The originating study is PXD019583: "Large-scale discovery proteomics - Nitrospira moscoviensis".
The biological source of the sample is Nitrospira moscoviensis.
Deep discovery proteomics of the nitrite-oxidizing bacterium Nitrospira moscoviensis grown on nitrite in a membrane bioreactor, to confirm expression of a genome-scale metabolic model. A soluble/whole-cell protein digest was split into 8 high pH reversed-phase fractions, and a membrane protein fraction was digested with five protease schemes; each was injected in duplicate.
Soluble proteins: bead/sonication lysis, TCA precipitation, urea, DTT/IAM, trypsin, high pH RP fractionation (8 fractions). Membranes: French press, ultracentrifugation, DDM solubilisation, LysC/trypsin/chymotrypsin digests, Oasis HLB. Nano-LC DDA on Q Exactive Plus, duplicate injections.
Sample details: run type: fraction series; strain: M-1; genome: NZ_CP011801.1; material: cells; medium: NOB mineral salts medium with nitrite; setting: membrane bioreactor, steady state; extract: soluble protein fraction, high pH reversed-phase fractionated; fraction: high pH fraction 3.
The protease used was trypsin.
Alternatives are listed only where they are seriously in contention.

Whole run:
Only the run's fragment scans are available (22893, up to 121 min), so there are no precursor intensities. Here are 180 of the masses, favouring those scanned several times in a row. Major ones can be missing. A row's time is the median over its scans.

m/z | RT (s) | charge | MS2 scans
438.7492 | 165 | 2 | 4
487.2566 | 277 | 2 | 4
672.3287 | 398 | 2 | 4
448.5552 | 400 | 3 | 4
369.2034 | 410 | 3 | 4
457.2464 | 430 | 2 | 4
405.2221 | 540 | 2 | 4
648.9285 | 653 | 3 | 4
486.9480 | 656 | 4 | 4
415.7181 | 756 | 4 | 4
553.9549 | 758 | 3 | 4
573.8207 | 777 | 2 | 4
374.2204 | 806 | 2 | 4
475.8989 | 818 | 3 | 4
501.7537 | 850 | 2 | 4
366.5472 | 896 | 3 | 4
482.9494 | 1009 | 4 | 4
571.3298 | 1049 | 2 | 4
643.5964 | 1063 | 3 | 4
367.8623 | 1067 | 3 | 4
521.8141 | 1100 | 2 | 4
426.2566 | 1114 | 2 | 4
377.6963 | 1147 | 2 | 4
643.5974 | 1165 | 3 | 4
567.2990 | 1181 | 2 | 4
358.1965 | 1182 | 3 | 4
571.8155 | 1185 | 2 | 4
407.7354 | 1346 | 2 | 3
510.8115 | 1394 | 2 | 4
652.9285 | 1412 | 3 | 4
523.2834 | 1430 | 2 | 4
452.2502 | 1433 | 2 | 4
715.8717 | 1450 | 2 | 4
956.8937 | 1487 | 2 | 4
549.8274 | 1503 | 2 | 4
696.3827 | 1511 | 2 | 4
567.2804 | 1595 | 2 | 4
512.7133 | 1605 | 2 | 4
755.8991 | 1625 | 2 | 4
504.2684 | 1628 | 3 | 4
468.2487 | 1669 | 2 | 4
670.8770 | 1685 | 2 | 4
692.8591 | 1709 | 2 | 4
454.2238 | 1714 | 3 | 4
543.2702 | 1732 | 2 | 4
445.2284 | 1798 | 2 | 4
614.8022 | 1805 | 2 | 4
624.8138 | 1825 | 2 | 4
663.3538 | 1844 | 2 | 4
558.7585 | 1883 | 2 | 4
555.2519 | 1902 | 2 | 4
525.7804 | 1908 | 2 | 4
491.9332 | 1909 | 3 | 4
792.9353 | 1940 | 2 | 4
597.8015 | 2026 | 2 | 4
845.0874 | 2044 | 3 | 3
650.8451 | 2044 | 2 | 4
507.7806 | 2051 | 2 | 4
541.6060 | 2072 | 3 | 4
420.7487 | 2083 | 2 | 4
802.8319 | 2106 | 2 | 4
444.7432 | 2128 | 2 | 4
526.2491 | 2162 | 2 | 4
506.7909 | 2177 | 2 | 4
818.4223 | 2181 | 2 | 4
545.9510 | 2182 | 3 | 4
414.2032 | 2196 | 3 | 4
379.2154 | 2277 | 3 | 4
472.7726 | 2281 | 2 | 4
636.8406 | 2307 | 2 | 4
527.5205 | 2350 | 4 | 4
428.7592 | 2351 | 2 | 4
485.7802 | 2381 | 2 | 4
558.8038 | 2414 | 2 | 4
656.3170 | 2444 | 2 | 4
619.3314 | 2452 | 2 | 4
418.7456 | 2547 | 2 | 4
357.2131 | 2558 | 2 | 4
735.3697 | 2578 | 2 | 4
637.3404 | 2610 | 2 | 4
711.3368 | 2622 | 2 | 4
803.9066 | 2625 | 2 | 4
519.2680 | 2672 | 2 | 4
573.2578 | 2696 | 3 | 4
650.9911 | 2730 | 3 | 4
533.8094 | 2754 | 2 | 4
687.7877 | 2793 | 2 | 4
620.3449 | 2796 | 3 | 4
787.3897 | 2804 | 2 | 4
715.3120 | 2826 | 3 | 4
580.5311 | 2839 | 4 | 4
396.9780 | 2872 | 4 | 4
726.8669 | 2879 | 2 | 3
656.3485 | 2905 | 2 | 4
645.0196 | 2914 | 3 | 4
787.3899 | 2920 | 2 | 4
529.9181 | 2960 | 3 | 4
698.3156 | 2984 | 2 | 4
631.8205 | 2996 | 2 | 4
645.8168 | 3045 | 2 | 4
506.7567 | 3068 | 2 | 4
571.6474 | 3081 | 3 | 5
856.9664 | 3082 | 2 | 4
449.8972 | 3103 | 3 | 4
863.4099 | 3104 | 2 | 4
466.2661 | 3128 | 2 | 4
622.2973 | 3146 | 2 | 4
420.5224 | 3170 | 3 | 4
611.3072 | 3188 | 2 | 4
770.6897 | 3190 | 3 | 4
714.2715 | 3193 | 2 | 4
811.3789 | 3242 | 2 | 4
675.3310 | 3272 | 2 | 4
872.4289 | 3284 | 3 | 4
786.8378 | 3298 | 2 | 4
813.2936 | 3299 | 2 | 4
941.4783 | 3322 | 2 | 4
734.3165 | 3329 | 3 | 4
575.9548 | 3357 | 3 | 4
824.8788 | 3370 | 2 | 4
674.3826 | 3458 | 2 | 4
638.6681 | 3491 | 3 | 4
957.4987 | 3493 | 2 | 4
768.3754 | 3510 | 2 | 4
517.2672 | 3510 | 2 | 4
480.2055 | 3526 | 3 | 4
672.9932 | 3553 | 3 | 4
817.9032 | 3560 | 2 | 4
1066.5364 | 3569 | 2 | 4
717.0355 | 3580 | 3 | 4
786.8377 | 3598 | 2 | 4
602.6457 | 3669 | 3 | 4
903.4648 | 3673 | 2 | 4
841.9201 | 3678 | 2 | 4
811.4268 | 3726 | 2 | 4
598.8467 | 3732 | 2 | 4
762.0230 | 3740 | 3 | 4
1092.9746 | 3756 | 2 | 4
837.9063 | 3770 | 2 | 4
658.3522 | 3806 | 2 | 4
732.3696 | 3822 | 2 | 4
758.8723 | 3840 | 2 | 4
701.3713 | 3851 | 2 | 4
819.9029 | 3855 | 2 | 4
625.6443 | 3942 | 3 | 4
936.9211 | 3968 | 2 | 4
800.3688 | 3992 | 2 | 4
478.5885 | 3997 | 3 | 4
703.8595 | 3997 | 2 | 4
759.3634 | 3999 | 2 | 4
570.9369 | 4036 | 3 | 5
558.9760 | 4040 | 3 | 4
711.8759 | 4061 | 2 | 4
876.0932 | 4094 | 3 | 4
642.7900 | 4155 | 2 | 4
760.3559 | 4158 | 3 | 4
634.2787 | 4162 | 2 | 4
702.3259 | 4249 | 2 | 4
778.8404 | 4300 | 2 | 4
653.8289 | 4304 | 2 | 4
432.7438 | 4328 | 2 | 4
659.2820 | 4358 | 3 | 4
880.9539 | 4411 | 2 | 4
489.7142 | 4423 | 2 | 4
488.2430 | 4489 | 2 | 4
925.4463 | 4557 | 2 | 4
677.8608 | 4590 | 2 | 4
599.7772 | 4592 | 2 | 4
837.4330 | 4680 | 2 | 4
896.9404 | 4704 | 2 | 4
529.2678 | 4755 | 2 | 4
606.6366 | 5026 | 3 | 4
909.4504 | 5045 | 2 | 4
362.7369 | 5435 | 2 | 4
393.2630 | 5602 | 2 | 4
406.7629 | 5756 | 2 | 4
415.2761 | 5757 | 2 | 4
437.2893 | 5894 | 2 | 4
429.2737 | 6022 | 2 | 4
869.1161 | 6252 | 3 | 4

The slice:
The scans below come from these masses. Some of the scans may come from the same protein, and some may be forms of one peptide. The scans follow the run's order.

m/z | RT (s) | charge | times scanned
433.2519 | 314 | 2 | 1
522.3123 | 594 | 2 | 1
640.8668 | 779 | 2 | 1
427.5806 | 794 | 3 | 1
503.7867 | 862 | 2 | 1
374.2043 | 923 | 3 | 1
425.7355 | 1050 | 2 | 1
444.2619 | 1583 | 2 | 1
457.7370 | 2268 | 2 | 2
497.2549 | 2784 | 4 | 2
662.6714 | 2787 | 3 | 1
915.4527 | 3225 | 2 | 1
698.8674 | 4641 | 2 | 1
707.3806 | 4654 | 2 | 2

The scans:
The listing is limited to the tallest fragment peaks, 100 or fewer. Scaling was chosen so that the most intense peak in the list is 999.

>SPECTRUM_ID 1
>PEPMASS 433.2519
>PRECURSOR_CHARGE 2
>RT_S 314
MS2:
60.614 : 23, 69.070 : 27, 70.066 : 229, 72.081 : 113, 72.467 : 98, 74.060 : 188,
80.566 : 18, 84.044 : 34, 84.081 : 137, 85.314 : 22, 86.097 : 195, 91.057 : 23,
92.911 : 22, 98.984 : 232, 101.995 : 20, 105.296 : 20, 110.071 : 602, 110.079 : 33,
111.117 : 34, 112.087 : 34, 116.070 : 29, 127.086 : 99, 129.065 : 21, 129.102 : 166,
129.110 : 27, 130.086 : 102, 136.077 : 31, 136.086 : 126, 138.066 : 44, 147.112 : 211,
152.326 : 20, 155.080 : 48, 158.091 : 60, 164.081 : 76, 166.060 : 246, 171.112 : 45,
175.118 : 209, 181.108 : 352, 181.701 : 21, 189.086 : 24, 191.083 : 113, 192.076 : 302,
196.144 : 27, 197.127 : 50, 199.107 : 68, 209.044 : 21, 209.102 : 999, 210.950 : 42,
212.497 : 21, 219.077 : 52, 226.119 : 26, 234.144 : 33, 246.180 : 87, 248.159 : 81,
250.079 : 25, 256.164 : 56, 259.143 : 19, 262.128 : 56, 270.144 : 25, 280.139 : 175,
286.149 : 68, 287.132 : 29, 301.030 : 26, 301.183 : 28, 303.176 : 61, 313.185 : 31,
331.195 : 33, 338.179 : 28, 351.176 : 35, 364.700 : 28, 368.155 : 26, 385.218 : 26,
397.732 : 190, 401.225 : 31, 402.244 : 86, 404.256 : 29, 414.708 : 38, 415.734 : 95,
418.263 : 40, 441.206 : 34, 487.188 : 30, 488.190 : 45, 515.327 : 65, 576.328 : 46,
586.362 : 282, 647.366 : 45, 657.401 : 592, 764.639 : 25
Plausible peptides:
* AHAALVGAR - 0.99
Protein: Multidrug efflux system protein (NITMOv2_0022, A0A0K2G680)
Fragment matches:
175.12	y1
303.18	y3
402.24	y4
515.33	y5
586.36	y6
657.40	y7
397.73	y8(2+)
209.10	b2
280.14	b3
351.18	b4
158.09	y1-NH3
286.15	y3-NH3
385.22	y4-NH3
262.13	b3-H2O
181.11	a2
129.07	int(GA)
256.16	int(AAL)
72.08	Imm-V
86.10	Imm-L/I
110.07	Imm-H
112.09	Imm-R-NH3

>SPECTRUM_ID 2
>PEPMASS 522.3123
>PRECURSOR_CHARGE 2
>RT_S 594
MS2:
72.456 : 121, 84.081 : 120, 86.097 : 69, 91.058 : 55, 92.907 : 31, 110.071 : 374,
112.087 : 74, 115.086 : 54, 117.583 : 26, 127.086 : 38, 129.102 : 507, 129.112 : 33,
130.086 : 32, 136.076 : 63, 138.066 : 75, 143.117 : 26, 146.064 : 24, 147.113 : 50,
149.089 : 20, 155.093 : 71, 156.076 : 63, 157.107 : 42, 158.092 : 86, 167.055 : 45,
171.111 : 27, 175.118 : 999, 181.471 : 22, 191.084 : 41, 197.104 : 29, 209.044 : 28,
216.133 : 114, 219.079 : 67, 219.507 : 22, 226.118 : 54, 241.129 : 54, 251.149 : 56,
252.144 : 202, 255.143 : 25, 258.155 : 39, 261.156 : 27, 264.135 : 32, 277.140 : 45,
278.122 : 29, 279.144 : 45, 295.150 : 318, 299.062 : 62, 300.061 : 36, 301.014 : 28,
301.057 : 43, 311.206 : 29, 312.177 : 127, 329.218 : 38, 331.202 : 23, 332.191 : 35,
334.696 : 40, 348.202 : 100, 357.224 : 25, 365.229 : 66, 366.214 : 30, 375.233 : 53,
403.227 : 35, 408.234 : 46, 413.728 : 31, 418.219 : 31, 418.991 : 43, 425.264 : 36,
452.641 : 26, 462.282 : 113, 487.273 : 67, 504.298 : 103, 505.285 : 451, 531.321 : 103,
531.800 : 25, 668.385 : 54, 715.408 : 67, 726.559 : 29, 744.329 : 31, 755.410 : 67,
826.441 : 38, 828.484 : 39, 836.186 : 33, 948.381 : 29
Plausible peptides:
* SKLAIQAANK - 0.90
Protein: Lipoprotein (NITMOv2_1951, A0A0K2GBP1)
Fragment matches:
147.11	y1
261.16	y2
332.19	y3
403.23	y4
715.41	y7
828.48	y8
216.13	b2
329.22	b3
129.10	y1-H2O
130.09	y1-NH3
311.21	b3-H2O
348.20	b7-NH3(2+)
84.08	Imm-K-NH3
86.10	Imm-L/I

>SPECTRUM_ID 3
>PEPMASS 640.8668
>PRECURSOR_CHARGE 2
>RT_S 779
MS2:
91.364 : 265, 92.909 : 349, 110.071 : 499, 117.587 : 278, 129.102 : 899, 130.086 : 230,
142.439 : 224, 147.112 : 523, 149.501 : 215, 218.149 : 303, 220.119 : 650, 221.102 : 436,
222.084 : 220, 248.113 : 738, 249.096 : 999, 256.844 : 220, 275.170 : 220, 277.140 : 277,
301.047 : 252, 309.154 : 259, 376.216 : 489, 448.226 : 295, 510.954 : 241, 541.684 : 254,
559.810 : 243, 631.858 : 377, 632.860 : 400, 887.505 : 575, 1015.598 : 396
Plausible peptides:
* QHKADLIVTGAK - 0.99
Protein: Putative Universal stress protein UspA (NITMOv2_3819, A0A0K2GH77)
Fragment matches:
147.11	y1
218.15	y2
275.17	y3
376.22	y4
887.51	y9
1015.60	y10
129.10	y1-H2O
130.09	y1-NH3
248.11	b2-H2O
249.10	b2-NH3
448.23	b4-NH3
631.86	precursor-H2O(2+)
110.07	Imm-H

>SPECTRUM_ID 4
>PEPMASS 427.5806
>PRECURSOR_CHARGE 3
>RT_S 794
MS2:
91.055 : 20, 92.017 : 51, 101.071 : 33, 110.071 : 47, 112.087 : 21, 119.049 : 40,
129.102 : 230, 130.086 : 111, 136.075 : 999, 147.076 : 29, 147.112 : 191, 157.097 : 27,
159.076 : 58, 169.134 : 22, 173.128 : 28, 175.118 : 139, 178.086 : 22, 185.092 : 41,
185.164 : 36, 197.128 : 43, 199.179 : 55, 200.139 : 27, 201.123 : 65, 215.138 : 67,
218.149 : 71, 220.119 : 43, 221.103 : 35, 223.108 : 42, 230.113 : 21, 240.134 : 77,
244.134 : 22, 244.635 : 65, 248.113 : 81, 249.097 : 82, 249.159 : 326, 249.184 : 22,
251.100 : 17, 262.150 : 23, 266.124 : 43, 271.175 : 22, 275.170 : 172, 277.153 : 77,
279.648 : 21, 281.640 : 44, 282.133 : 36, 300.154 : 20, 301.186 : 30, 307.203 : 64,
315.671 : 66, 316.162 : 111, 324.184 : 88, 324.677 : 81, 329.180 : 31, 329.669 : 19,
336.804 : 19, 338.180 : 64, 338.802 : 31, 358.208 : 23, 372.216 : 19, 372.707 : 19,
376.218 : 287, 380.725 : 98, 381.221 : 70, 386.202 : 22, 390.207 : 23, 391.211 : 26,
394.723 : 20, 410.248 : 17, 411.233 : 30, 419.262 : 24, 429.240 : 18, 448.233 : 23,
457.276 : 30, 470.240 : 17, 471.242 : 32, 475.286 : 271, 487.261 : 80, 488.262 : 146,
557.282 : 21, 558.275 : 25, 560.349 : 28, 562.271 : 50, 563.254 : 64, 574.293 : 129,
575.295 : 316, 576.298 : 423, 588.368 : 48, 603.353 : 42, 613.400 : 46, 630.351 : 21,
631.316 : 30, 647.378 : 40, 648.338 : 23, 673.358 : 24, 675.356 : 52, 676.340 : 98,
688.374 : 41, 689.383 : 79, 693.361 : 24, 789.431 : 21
Same neutral mass as scan 3, in a different charge state and at about the same time. The peaks in common include scan 3's y1, y2, y3 and y4.
Plausible peptides:
* QHKADLIVTGAK - 0.99
Protein: Putative Universal stress protein UspA (NITMOv2_3819, A0A0K2GH77)
Fragment matches:
147.11	y1
218.15	y2
275.17	y3
376.22	y4
475.29	y5
588.37	y6
266.12	b2
693.36	b6
129.10	y1-H2O
130.09	y1-NH3
200.14	y2-H2O
201.12	y2-NH3
358.21	y4-H2O
457.28	y5-H2O
248.11	b2-H2O
249.10	b2-NH3
448.23	b4-NH3
562.27	b5-H2O
563.25	b5-NH3
281.64	b5-H2O(2+)
282.13	b5-NH3(2+)
675.36	b6-H2O
676.34	b6-NH3
338.18	b6-H2O(2+)
394.72	b7-H2O(2+)
101.07	a1
230.11	int(TGA)
300.15	int(ADL)
329.18	int(VTGA)
110.07	Imm-H

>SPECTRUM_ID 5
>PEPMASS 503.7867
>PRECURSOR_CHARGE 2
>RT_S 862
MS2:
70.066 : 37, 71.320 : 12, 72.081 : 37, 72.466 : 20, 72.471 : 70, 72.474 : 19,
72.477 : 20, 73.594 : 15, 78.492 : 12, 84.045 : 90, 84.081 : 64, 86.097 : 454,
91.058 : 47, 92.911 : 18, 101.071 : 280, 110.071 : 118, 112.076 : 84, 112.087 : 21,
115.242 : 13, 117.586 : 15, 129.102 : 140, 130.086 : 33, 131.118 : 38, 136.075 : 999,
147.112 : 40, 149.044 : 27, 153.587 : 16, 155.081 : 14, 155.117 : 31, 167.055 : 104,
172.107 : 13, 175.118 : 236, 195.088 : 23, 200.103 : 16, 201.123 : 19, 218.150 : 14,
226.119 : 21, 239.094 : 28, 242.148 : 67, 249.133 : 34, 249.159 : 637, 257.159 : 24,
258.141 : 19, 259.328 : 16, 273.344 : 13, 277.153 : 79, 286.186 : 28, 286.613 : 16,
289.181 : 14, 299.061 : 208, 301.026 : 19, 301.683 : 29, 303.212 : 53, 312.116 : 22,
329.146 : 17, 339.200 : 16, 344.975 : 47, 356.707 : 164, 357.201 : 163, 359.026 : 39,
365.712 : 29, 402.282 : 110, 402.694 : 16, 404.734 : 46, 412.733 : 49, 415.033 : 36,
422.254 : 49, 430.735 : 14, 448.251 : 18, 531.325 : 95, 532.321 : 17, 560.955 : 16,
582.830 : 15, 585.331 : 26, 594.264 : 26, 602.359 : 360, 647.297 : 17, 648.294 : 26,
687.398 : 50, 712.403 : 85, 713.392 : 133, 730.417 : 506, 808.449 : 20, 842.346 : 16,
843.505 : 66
Plausible peptides:
* YLQAEVKR - 0.99
Protein: Putative Universal stress protein UspA (NITMOv2_3819, A0A0K2GH77)
Fragment matches:
175.12	y1
303.21	y2
402.28	y3
531.33	y4
602.36	y5
301.68	y5(2+)
730.42	y6
365.71	y6(2+)
843.51	y7
422.25	y7(2+)
277.15	b2
286.19	y2-NH3
257.16	y4-H2O(2+)
585.33	y5-NH3
712.40	y6-H2O
713.39	y6-NH3
356.71	y6-H2O(2+)
357.20	y6-NH3(2+)
249.16	a2
172.11	int(QA-CO)
200.10	int(QA)
242.15	int(LQ)
329.15	int(QAE)
72.08	Imm-V
84.05	Imm-E-H2O
84.08	Imm-K-NH3
86.10	Imm-L/I
101.07	Imm-Q
112.09	Imm-R-NH3
136.08	Imm-Y

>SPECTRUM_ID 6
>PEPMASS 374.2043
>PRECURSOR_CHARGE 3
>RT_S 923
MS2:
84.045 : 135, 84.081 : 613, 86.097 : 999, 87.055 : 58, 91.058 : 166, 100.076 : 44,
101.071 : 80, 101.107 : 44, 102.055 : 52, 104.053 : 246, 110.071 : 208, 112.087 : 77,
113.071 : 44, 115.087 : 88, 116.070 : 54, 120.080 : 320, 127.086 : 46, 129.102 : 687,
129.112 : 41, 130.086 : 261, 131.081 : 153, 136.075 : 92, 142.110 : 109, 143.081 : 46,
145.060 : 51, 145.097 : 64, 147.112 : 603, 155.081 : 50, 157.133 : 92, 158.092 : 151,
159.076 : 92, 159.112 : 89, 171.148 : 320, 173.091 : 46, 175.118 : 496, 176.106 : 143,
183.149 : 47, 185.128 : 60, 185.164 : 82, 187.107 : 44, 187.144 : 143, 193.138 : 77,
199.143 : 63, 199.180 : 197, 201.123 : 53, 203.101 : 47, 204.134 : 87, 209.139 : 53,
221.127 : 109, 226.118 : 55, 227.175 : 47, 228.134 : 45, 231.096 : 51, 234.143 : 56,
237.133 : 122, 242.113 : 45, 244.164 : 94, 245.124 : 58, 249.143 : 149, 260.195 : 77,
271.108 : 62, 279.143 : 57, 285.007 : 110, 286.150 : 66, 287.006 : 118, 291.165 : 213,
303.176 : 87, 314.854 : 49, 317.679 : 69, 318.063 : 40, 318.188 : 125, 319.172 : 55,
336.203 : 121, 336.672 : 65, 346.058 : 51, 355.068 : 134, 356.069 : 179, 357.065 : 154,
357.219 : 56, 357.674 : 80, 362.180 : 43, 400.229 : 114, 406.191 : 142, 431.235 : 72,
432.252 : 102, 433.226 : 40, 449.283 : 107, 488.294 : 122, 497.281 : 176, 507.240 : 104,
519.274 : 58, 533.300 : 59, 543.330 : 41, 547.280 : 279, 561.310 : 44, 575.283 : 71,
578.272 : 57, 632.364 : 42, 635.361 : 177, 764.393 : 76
Plausible peptides:
* MKVLAATDGSK - 0.99
Protein: Putative Universal stress protein UspA (NITMOv2_3819, A0A0K2GH77)
Fragment matches:
147.11	y1
234.14	y2
291.17	y3
406.19	y4
507.24	y5
578.27	y6
431.24	y9(2+)
543.33	b5
129.10	y1-H2O
130.09	y1-NH3
228.13	b4-NH3(2+)
84.08	Imm-K-NH3
86.10	Imm-L/I
101.11	Imm-K
104.05	Imm-M

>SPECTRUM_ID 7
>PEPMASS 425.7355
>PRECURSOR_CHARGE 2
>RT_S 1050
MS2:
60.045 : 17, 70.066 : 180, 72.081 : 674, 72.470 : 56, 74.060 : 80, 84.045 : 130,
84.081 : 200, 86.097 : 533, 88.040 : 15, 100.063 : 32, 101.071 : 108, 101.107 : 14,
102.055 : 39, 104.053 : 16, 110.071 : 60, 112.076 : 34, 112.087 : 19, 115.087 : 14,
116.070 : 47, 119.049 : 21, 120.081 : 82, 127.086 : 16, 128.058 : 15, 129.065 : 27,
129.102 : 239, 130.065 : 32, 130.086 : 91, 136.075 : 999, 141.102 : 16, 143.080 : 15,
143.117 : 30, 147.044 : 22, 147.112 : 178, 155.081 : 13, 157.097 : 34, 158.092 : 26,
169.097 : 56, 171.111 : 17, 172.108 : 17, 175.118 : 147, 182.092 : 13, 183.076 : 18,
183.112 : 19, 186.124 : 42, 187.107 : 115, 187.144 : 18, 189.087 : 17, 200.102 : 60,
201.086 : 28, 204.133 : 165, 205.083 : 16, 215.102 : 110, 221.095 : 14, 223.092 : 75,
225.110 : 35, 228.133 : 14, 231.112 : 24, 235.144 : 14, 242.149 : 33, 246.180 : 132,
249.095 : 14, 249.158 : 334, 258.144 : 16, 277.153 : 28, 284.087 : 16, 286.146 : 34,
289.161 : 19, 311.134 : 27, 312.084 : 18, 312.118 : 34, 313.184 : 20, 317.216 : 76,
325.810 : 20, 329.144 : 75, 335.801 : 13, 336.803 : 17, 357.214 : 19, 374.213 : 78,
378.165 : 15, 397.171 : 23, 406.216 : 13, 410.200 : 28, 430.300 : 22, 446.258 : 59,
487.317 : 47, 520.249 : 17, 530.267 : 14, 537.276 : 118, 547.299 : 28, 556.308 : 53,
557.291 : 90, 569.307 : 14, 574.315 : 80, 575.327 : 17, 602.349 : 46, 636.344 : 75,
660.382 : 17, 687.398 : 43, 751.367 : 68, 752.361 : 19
Relative to scan 5, this peptide measures about 156.10 Da lighter. Recurring here: scan 5's b2. Shifted by that mass: scan 5's y2 to 147.11 (y1 here), y3 to 246.18 (y2 here), y5 to 446.26 (y4 here), y6 to 574.32 (y5 here), y7 to 687.40 (y6 here).
Plausible peptides:
* YLQAEVK - 0.95
Protein: Putative Universal stress protein UspA (NITMOv2_3819, A0A0K2GH77)
Fragment matches:
147.11	y1
246.18	y2
446.26	y4
574.32	y5
687.40	y6
277.15	b2
129.10	y1-H2O
130.09	y1-NH3
357.21	y3-H2O
556.31	y5-H2O
557.29	y5-NH3
249.16	a2
172.11	int(QA-CO)
183.08	int(AE-H2O)
200.10	int(QA)
201.09	int(AE)
242.15	int(LQ)
311.13	int(QAE-H2O)
313.18	int(LQA)
329.14	int(QAE)
72.08	Imm-V
84.05	Imm-E-H2O
84.08	Imm-K-NH3
86.10	Imm-L/I
101.07	Imm-Q
101.11	Imm-K
102.06	Imm-E
136.08	Imm-Y
Probably mixed in: VDVYAQR/2 at m/z 425.72, with y1 175.12, b2 215.10, y3 374.21, y4 537.28, y5 636.34, y6 751.37

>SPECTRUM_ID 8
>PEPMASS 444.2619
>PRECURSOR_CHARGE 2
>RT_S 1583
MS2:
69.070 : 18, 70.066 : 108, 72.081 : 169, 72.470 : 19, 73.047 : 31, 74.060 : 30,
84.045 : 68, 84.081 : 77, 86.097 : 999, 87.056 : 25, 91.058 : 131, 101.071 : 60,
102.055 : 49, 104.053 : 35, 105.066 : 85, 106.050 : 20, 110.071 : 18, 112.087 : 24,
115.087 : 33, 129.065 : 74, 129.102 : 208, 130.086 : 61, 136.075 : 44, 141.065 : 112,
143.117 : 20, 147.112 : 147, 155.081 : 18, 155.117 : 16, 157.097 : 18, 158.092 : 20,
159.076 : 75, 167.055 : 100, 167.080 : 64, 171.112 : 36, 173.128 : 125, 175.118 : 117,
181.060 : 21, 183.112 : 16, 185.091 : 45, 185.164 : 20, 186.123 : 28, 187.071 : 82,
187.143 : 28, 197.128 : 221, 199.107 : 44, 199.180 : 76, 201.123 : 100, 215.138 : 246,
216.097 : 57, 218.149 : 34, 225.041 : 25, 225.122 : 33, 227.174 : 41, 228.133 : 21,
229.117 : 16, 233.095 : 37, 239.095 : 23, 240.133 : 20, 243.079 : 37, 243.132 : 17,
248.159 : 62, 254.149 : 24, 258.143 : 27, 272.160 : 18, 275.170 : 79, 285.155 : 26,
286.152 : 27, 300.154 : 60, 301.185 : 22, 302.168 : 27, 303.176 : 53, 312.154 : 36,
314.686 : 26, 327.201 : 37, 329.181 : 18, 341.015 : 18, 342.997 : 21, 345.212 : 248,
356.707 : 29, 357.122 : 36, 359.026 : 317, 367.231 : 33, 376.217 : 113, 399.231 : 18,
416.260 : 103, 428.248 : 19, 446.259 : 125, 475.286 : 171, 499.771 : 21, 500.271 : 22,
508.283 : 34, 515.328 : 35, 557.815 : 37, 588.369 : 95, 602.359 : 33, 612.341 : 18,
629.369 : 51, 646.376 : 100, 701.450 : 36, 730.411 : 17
Compared with scan 3, the neutral mass is about 393.21 Da lighter. The peaks in common include that scan's y1, y2, y3 and y4.
Plausible peptides:
* ADLIVTGAK - 0.99
Protein: Putative Universal stress protein UspA (NITMOv2_3819, A0A0K2GH77)
Fragment matches:
147.11	y1
218.15	y2
275.17	y3
376.22	y4
475.29	y5
588.37	y6
701.45	y7
187.07	b2
300.15	b3
129.10	y1-H2O
130.09	y1-NH3
201.12	y2-NH3
258.14	y3-NH3
159.08	a2
272.16	a3
329.18	int(VTGA)
72.08	Imm-V
74.06	Imm-T
84.08	Imm-K-NH3
86.10	Imm-L/I
Probably mixed in: GVQSVLQR/2 at m/z 443.76, with b2 157.10, y1 175.12, b3 285.16, y2 303.18, y3 416.26, y4 515.33, y5 602.36

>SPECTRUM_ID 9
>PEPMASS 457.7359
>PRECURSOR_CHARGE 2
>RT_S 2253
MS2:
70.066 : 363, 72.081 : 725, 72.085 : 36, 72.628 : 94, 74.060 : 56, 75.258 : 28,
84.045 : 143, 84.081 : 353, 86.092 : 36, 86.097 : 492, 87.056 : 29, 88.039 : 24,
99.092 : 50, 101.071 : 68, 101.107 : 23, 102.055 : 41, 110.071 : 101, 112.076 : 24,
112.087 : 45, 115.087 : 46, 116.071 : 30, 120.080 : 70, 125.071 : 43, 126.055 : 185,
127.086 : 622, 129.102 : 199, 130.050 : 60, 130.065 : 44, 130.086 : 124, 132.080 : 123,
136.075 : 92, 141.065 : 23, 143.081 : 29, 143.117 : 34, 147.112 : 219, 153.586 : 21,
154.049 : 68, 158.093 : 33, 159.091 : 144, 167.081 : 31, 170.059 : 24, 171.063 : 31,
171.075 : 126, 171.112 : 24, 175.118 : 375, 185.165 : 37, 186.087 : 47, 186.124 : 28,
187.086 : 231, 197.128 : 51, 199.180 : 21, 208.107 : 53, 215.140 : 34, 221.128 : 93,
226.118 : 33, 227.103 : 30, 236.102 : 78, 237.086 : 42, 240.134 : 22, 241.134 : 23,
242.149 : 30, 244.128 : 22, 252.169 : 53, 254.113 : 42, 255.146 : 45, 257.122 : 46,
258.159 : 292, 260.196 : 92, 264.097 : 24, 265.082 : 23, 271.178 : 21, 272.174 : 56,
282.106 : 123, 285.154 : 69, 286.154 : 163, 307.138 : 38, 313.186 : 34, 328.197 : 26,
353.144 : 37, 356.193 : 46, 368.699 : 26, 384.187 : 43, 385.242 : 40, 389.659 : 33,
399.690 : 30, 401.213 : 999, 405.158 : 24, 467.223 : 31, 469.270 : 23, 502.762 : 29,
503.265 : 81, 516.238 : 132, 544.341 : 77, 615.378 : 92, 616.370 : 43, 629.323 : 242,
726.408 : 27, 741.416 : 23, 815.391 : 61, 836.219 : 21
Plausible peptides:
* VWIDPER - 0.90
Protein: Multidrug efflux system protein (NITMOv2_0022, A0A0K2G680)
Fragment matches:
175.12	y1
401.21	y3
516.24	y4
629.32	y5
286.15	b2
158.09	y1-NH3
384.19	y3-NH3
399.69	y6-NH3(2+)
258.16	a2
227.10	int(PE)
70.07	Imm-P
72.08	Imm-V
84.05	Imm-E-H2O
86.10	Imm-L/I
88.04	Imm-D
102.06	Imm-E
112.09	Imm-R-NH3
159.09	Imm-W

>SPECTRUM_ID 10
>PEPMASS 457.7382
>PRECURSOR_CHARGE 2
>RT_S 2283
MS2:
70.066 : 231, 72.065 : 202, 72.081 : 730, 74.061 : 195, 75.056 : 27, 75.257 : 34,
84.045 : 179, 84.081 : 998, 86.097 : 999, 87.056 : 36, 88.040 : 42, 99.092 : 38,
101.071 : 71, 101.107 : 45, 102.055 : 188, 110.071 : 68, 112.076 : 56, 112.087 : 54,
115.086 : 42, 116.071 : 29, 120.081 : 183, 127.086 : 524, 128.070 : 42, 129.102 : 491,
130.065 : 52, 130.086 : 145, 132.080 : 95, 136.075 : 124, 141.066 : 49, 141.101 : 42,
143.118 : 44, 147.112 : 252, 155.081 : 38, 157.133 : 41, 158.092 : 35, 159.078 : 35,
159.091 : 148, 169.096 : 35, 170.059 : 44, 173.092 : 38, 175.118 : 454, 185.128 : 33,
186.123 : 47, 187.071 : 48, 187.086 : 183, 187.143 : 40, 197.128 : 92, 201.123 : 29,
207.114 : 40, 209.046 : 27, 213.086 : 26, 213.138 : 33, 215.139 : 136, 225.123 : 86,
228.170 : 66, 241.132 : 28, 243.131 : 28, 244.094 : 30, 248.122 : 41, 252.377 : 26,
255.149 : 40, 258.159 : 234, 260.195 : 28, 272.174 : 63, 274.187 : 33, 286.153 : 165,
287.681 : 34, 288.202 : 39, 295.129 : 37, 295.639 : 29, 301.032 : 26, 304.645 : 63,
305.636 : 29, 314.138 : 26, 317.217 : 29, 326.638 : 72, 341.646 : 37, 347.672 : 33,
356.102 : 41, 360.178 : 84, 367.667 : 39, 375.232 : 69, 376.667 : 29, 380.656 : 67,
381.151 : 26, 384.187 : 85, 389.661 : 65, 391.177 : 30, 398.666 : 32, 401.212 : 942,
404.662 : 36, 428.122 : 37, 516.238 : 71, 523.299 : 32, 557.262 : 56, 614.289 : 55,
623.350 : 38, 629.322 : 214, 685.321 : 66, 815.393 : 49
The same precursor as scan 9 and at about the same time. Recurring here: scan 9's b2, y1, y3, y4 and y5.
Plausible peptides:
* VWIDPER - 0.98
Protein: Multidrug efflux system protein (NITMOv2_0022, A0A0K2G680)
Fragment matches:
175.12	y1
401.21	y3
516.24	y4
629.32	y5
815.39	y6
286.15	b2
158.09	y1-NH3
384.19	y3-NH3
258.16	a2
70.07	Imm-P
72.08	Imm-V
84.05	Imm-E-H2O
86.10	Imm-L/I
88.04	Imm-D
102.06	Imm-E
112.09	Imm-R-NH3
159.09	Imm-W

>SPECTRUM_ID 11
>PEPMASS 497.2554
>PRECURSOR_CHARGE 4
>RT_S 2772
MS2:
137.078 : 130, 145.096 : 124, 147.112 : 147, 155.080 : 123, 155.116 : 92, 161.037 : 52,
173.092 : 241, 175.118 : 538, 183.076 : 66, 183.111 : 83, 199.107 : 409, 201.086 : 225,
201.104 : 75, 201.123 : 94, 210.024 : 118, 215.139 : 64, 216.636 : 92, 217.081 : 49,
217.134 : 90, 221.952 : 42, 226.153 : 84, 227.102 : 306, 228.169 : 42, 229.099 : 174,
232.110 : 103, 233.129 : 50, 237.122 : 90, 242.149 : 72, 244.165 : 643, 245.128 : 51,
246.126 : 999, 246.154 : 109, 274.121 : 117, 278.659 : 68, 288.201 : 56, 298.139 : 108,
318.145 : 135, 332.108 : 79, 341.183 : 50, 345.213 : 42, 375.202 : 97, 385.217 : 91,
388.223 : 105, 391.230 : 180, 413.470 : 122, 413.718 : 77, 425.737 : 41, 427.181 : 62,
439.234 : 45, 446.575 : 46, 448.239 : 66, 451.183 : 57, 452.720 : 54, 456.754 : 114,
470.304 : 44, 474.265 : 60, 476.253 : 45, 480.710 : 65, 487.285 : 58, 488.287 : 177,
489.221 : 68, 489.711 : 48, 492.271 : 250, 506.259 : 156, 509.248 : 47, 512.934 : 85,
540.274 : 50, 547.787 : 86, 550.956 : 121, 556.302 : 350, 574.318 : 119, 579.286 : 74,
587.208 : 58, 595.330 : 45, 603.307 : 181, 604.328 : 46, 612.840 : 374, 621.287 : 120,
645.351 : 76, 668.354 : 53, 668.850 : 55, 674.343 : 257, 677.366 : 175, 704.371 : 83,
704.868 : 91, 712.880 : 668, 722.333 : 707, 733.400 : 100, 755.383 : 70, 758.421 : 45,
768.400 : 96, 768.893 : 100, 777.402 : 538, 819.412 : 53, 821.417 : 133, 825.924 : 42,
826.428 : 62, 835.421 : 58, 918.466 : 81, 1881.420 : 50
Plausible peptides:
* ATYPEAELQAHLTETRR - 0.99
Protein: Uncharacterized protein (NITMOv2_2063, A0A0K2GC07)
Fragment matches:
175.12	y1
216.64	y3(2+)
388.22	y6(2+)
456.75	y7(2+)
492.27	y8(2+)
556.30	y9(2+)
612.84	y10(2+)
677.37	y11(2+)
712.88	y12(2+)
777.40	y13(2+)
825.92	y14(2+)
550.96	y14(3+)
413.47	y14(4+)
173.09	b2
758.42	y6-NH3
448.24	y7-NH3(2+)
547.79	y9-NH3(2+)
604.33	y10-NH3(2+)
668.35	y11-H2O(2+)
668.85	y11-NH3(2+)
704.37	y12-NH3(2+)
768.40	y13-H2O(2+)
768.89	y13-NH3(2+)
155.08	b2-H2O
318.15	b3-H2O
145.10	a2
298.14	int(PEA)
427.18	int(PEAE)
413.72	y14(4+)+i
704.87	y12-NH3(2+)+i
826.43	y14(2+)+i
Probably mixed in: C[Carbamidomethyl]LTDDFPK/2 at m/z 498.23, with y1 147.11, y2 244.17, b2 274.12, y3 391.23, y4 506.26, y5 621.29, y6 722.33, y7 835.42

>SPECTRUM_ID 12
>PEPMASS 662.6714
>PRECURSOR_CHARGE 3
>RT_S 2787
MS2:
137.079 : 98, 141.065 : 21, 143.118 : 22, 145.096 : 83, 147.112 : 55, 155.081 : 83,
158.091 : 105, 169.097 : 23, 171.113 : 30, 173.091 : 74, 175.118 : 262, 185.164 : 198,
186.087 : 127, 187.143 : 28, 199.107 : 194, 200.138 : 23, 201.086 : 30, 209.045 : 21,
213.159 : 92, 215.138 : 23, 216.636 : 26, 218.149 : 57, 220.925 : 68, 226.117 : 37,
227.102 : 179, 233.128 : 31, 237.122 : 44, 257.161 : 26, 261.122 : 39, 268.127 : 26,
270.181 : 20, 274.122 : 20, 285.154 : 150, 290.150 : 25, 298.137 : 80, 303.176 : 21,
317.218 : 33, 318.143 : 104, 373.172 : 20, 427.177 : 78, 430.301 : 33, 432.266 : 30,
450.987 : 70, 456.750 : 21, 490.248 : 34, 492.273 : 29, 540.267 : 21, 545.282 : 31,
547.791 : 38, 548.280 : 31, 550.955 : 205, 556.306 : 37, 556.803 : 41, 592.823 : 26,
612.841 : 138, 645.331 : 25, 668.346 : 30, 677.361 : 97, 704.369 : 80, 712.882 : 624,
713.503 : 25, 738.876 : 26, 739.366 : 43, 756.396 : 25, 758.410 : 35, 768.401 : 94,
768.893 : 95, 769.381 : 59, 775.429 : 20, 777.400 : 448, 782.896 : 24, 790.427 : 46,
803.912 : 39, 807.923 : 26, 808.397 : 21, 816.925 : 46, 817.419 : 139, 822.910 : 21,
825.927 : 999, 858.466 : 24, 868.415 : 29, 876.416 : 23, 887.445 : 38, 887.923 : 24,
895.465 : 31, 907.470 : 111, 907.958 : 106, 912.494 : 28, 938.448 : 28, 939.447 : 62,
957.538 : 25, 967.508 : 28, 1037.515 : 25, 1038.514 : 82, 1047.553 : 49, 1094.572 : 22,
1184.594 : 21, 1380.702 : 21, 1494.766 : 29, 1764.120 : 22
Same neutral mass as scan 11, at another charge and at about the same time. Recurring here: scan 11's y7(2+), y8(2+), y10(2+), y11(2+), y12(2+), y13(2+), y14(2+) and y14(3+).
Plausible peptides:
* ATYPEAELQAHLTETRR - 0.99
Protein: Uncharacterized protein (NITMOv2_2063, A0A0K2GC07)
Fragment matches:
175.12	y1
432.27	y3
216.64	y3(2+)
912.49	y7
456.75	y7(2+)
492.27	y8(2+)
612.84	y10(2+)
677.36	y11(2+)
712.88	y12(2+)
777.40	y13(2+)
825.93	y14(2+)
550.96	y14(3+)
173.09	b2
158.09	y1-NH3
645.33	y5-NH3
758.41	y6-NH3
895.47	y7-NH3
1094.57	y9-NH3
547.79	y9-NH3(2+)
704.37	y12-NH3(2+)
768.40	y13-H2O(2+)
768.89	y13-NH3(2+)
816.93	y14-H2O(2+)
817.42	y14-NH3(2+)
155.08	b2-H2O
318.14	b3-H2O
145.10	a2
187.14	int(LT-CO)
199.11	int(PE-CO)
201.09	int(EA)
215.14	int(LT)
227.10	int(PE)
233.13	int(YP-CO)
261.12	int(YP)
298.14	int(PEA)
427.18	int(PEAE)
540.27	int(PEAEL)
Probably mixed in: VLESSVDAHGTVGSTDIVAK/3 at m/z 662.34, with y1 147.11, b2 213.16, y2 218.15, y3 317.22, y4 430.30, y8 790.43, b9 938.45

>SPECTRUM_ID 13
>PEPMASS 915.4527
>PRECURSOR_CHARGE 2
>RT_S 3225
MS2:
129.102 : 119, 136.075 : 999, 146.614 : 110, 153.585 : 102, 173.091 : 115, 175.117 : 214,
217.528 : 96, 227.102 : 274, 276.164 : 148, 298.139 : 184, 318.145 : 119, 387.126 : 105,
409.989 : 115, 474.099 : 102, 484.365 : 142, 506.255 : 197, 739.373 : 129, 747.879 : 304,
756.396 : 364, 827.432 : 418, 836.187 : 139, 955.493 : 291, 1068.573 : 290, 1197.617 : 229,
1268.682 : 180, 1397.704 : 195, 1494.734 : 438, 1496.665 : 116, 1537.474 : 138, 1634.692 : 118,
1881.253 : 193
Against scan 12, this peptide measures about 156.10 Da lighter. The peaks in common include scan 12's b2 and y1. Shifted by that mass, divided by the ion's charge: scan 12's y3 to 276.16 (y2 here), y7 to 756.40 (y6 here), y14(2+) to 747.88 (y13(2+) here).
Plausible peptides:
* ATYPEAELQAHLTETR - 0.99
Protein: Uncharacterized protein (NITMOv2_2063, A0A0K2GC07)
Fragment matches:
175.12	y1
276.16	y2
506.26	y4
756.40	y6
827.43	y7
955.49	y8
1068.57	y9
1197.62	y10
1397.70	y12
1494.73	y13
747.88	y13(2+)
173.09	b2
739.37	y6-NH3
318.15	b3-H2O
227.10	int(PE)
298.14	int(PEA)
136.08	Imm-Y

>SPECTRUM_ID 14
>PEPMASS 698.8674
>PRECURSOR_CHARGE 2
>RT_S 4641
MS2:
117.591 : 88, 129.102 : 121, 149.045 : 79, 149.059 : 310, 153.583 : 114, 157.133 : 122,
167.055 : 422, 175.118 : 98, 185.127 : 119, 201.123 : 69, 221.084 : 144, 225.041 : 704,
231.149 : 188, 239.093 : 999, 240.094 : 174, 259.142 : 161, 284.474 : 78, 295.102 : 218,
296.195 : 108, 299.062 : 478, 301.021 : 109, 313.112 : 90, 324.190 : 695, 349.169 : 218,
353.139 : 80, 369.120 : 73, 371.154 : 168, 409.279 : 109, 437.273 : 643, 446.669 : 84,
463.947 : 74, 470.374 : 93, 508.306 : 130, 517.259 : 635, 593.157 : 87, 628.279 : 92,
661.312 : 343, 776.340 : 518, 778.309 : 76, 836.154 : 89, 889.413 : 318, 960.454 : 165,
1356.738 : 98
Plausible peptides:
* [Gln->pyro-Glu]-QIVLAIDGSPASDK - 0.99
Protein: Putative Universal stress protein UspA (NITMOv2_3819, A0A0K2GH77)
Fragment matches:
349.17	y3
517.26	y5
661.31	y7
776.34	y8
889.41	y9
960.45	y10
324.19	b3
437.27	b4
508.31	b5
129.10	y1-H2O
296.20	a3
409.28	a4
371.15	int(PASD)

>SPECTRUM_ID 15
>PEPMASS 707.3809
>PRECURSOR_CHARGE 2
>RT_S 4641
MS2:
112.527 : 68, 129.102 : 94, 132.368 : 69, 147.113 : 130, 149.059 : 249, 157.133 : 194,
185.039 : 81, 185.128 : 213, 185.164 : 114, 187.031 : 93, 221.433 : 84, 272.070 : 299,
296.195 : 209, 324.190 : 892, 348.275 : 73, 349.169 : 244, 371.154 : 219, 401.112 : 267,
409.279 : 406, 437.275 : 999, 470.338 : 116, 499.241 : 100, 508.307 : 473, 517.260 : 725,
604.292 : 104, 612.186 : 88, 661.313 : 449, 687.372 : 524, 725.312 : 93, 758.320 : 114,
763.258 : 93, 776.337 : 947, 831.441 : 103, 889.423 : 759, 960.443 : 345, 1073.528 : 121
Against scan 14, this peptide measures about 17.03 Da heavier. Recurring here: scan 14's y3, y5, y7, y8 and y9.
Plausible peptides:
* QIVLAIDGSPASDK - 0.99
Protein: Putative Universal stress protein UspA (NITMOv2_3819, A0A0K2GH77)
Fragment matches:
147.11	y1
349.17	y3
517.26	y5
604.29	y6
661.31	y7
776.34	y8
889.42	y9
129.10	y1-H2O
758.32	y8-H2O
324.19	b3-NH3
437.28	b4-NH3
508.31	b5-NH3
157.13	int(LA-CO)
185.13	int(LA)
371.15	int(PASD)

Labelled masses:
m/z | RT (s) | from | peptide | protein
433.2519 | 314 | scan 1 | AHAALVGAR | Multidrug efflux system protein (A0A0K2G680)
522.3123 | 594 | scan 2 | SKLAIQAANK | Lipoprotein (A0A0K2GBP1)
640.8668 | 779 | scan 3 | QHKADLIVTGAK | Putative Universal stress protein UspA (A0A0K2GH77)
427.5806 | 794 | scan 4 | QHKADLIVTGAK | Putative Universal stress protein UspA (A0A0K2GH77)
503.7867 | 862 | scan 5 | YLQAEVKR | Putative Universal stress protein UspA (A0A0K2GH77)
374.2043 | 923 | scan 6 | MKVLAATDGSK | Putative Universal stress protein UspA (A0A0K2GH77)
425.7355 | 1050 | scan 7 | YLQAEVK | Putative Universal stress protein UspA (A0A0K2GH77)
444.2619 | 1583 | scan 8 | ADLIVTGAK | Putative Universal stress protein UspA (A0A0K2GH77)
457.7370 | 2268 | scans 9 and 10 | VWIDPER | Multidrug efflux system protein (A0A0K2G680)
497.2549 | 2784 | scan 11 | ATYPEAELQAHLTETRR | Uncharacterized protein (A0A0K2GC07)
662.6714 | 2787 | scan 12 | ATYPEAELQAHLTETRR | Uncharacterized protein (A0A0K2GC07)
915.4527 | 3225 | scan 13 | ATYPEAELQAHLTETR | Uncharacterized protein (A0A0K2GC07)
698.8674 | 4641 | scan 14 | [Gln->pyro-Glu]-QIVLAIDGSPASDK | Putative Universal stress protein UspA (A0A0K2GH77)
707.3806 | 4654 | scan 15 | QIVLAIDGSPASDK | Putative Universal stress protein UspA (A0A0K2GH77)

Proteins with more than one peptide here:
- Scans 1, 9 and 10: 2 peptides of Multidrug efflux system protein (NITMOv2_0022, A0A0K2G680). These scans cover residues 188-194 and 422-430 of its 1031 residues.
- Scans 3, 4, 5, 6, 7, 8, 14 and 15: 6 peptides of Putative Universal stress protein UspA (NITMOv2_3819, A0A0K2GH77). These scans cover residues 1-11, 58-65, 154-167 and 245-256 of its 285 residues.
- Scans 11, 12 and 13: 2 peptides of Uncharacterized protein (NITMOv2_2063, A0A0K2GC07). These scans cover residues 36-52 of its 121 residues.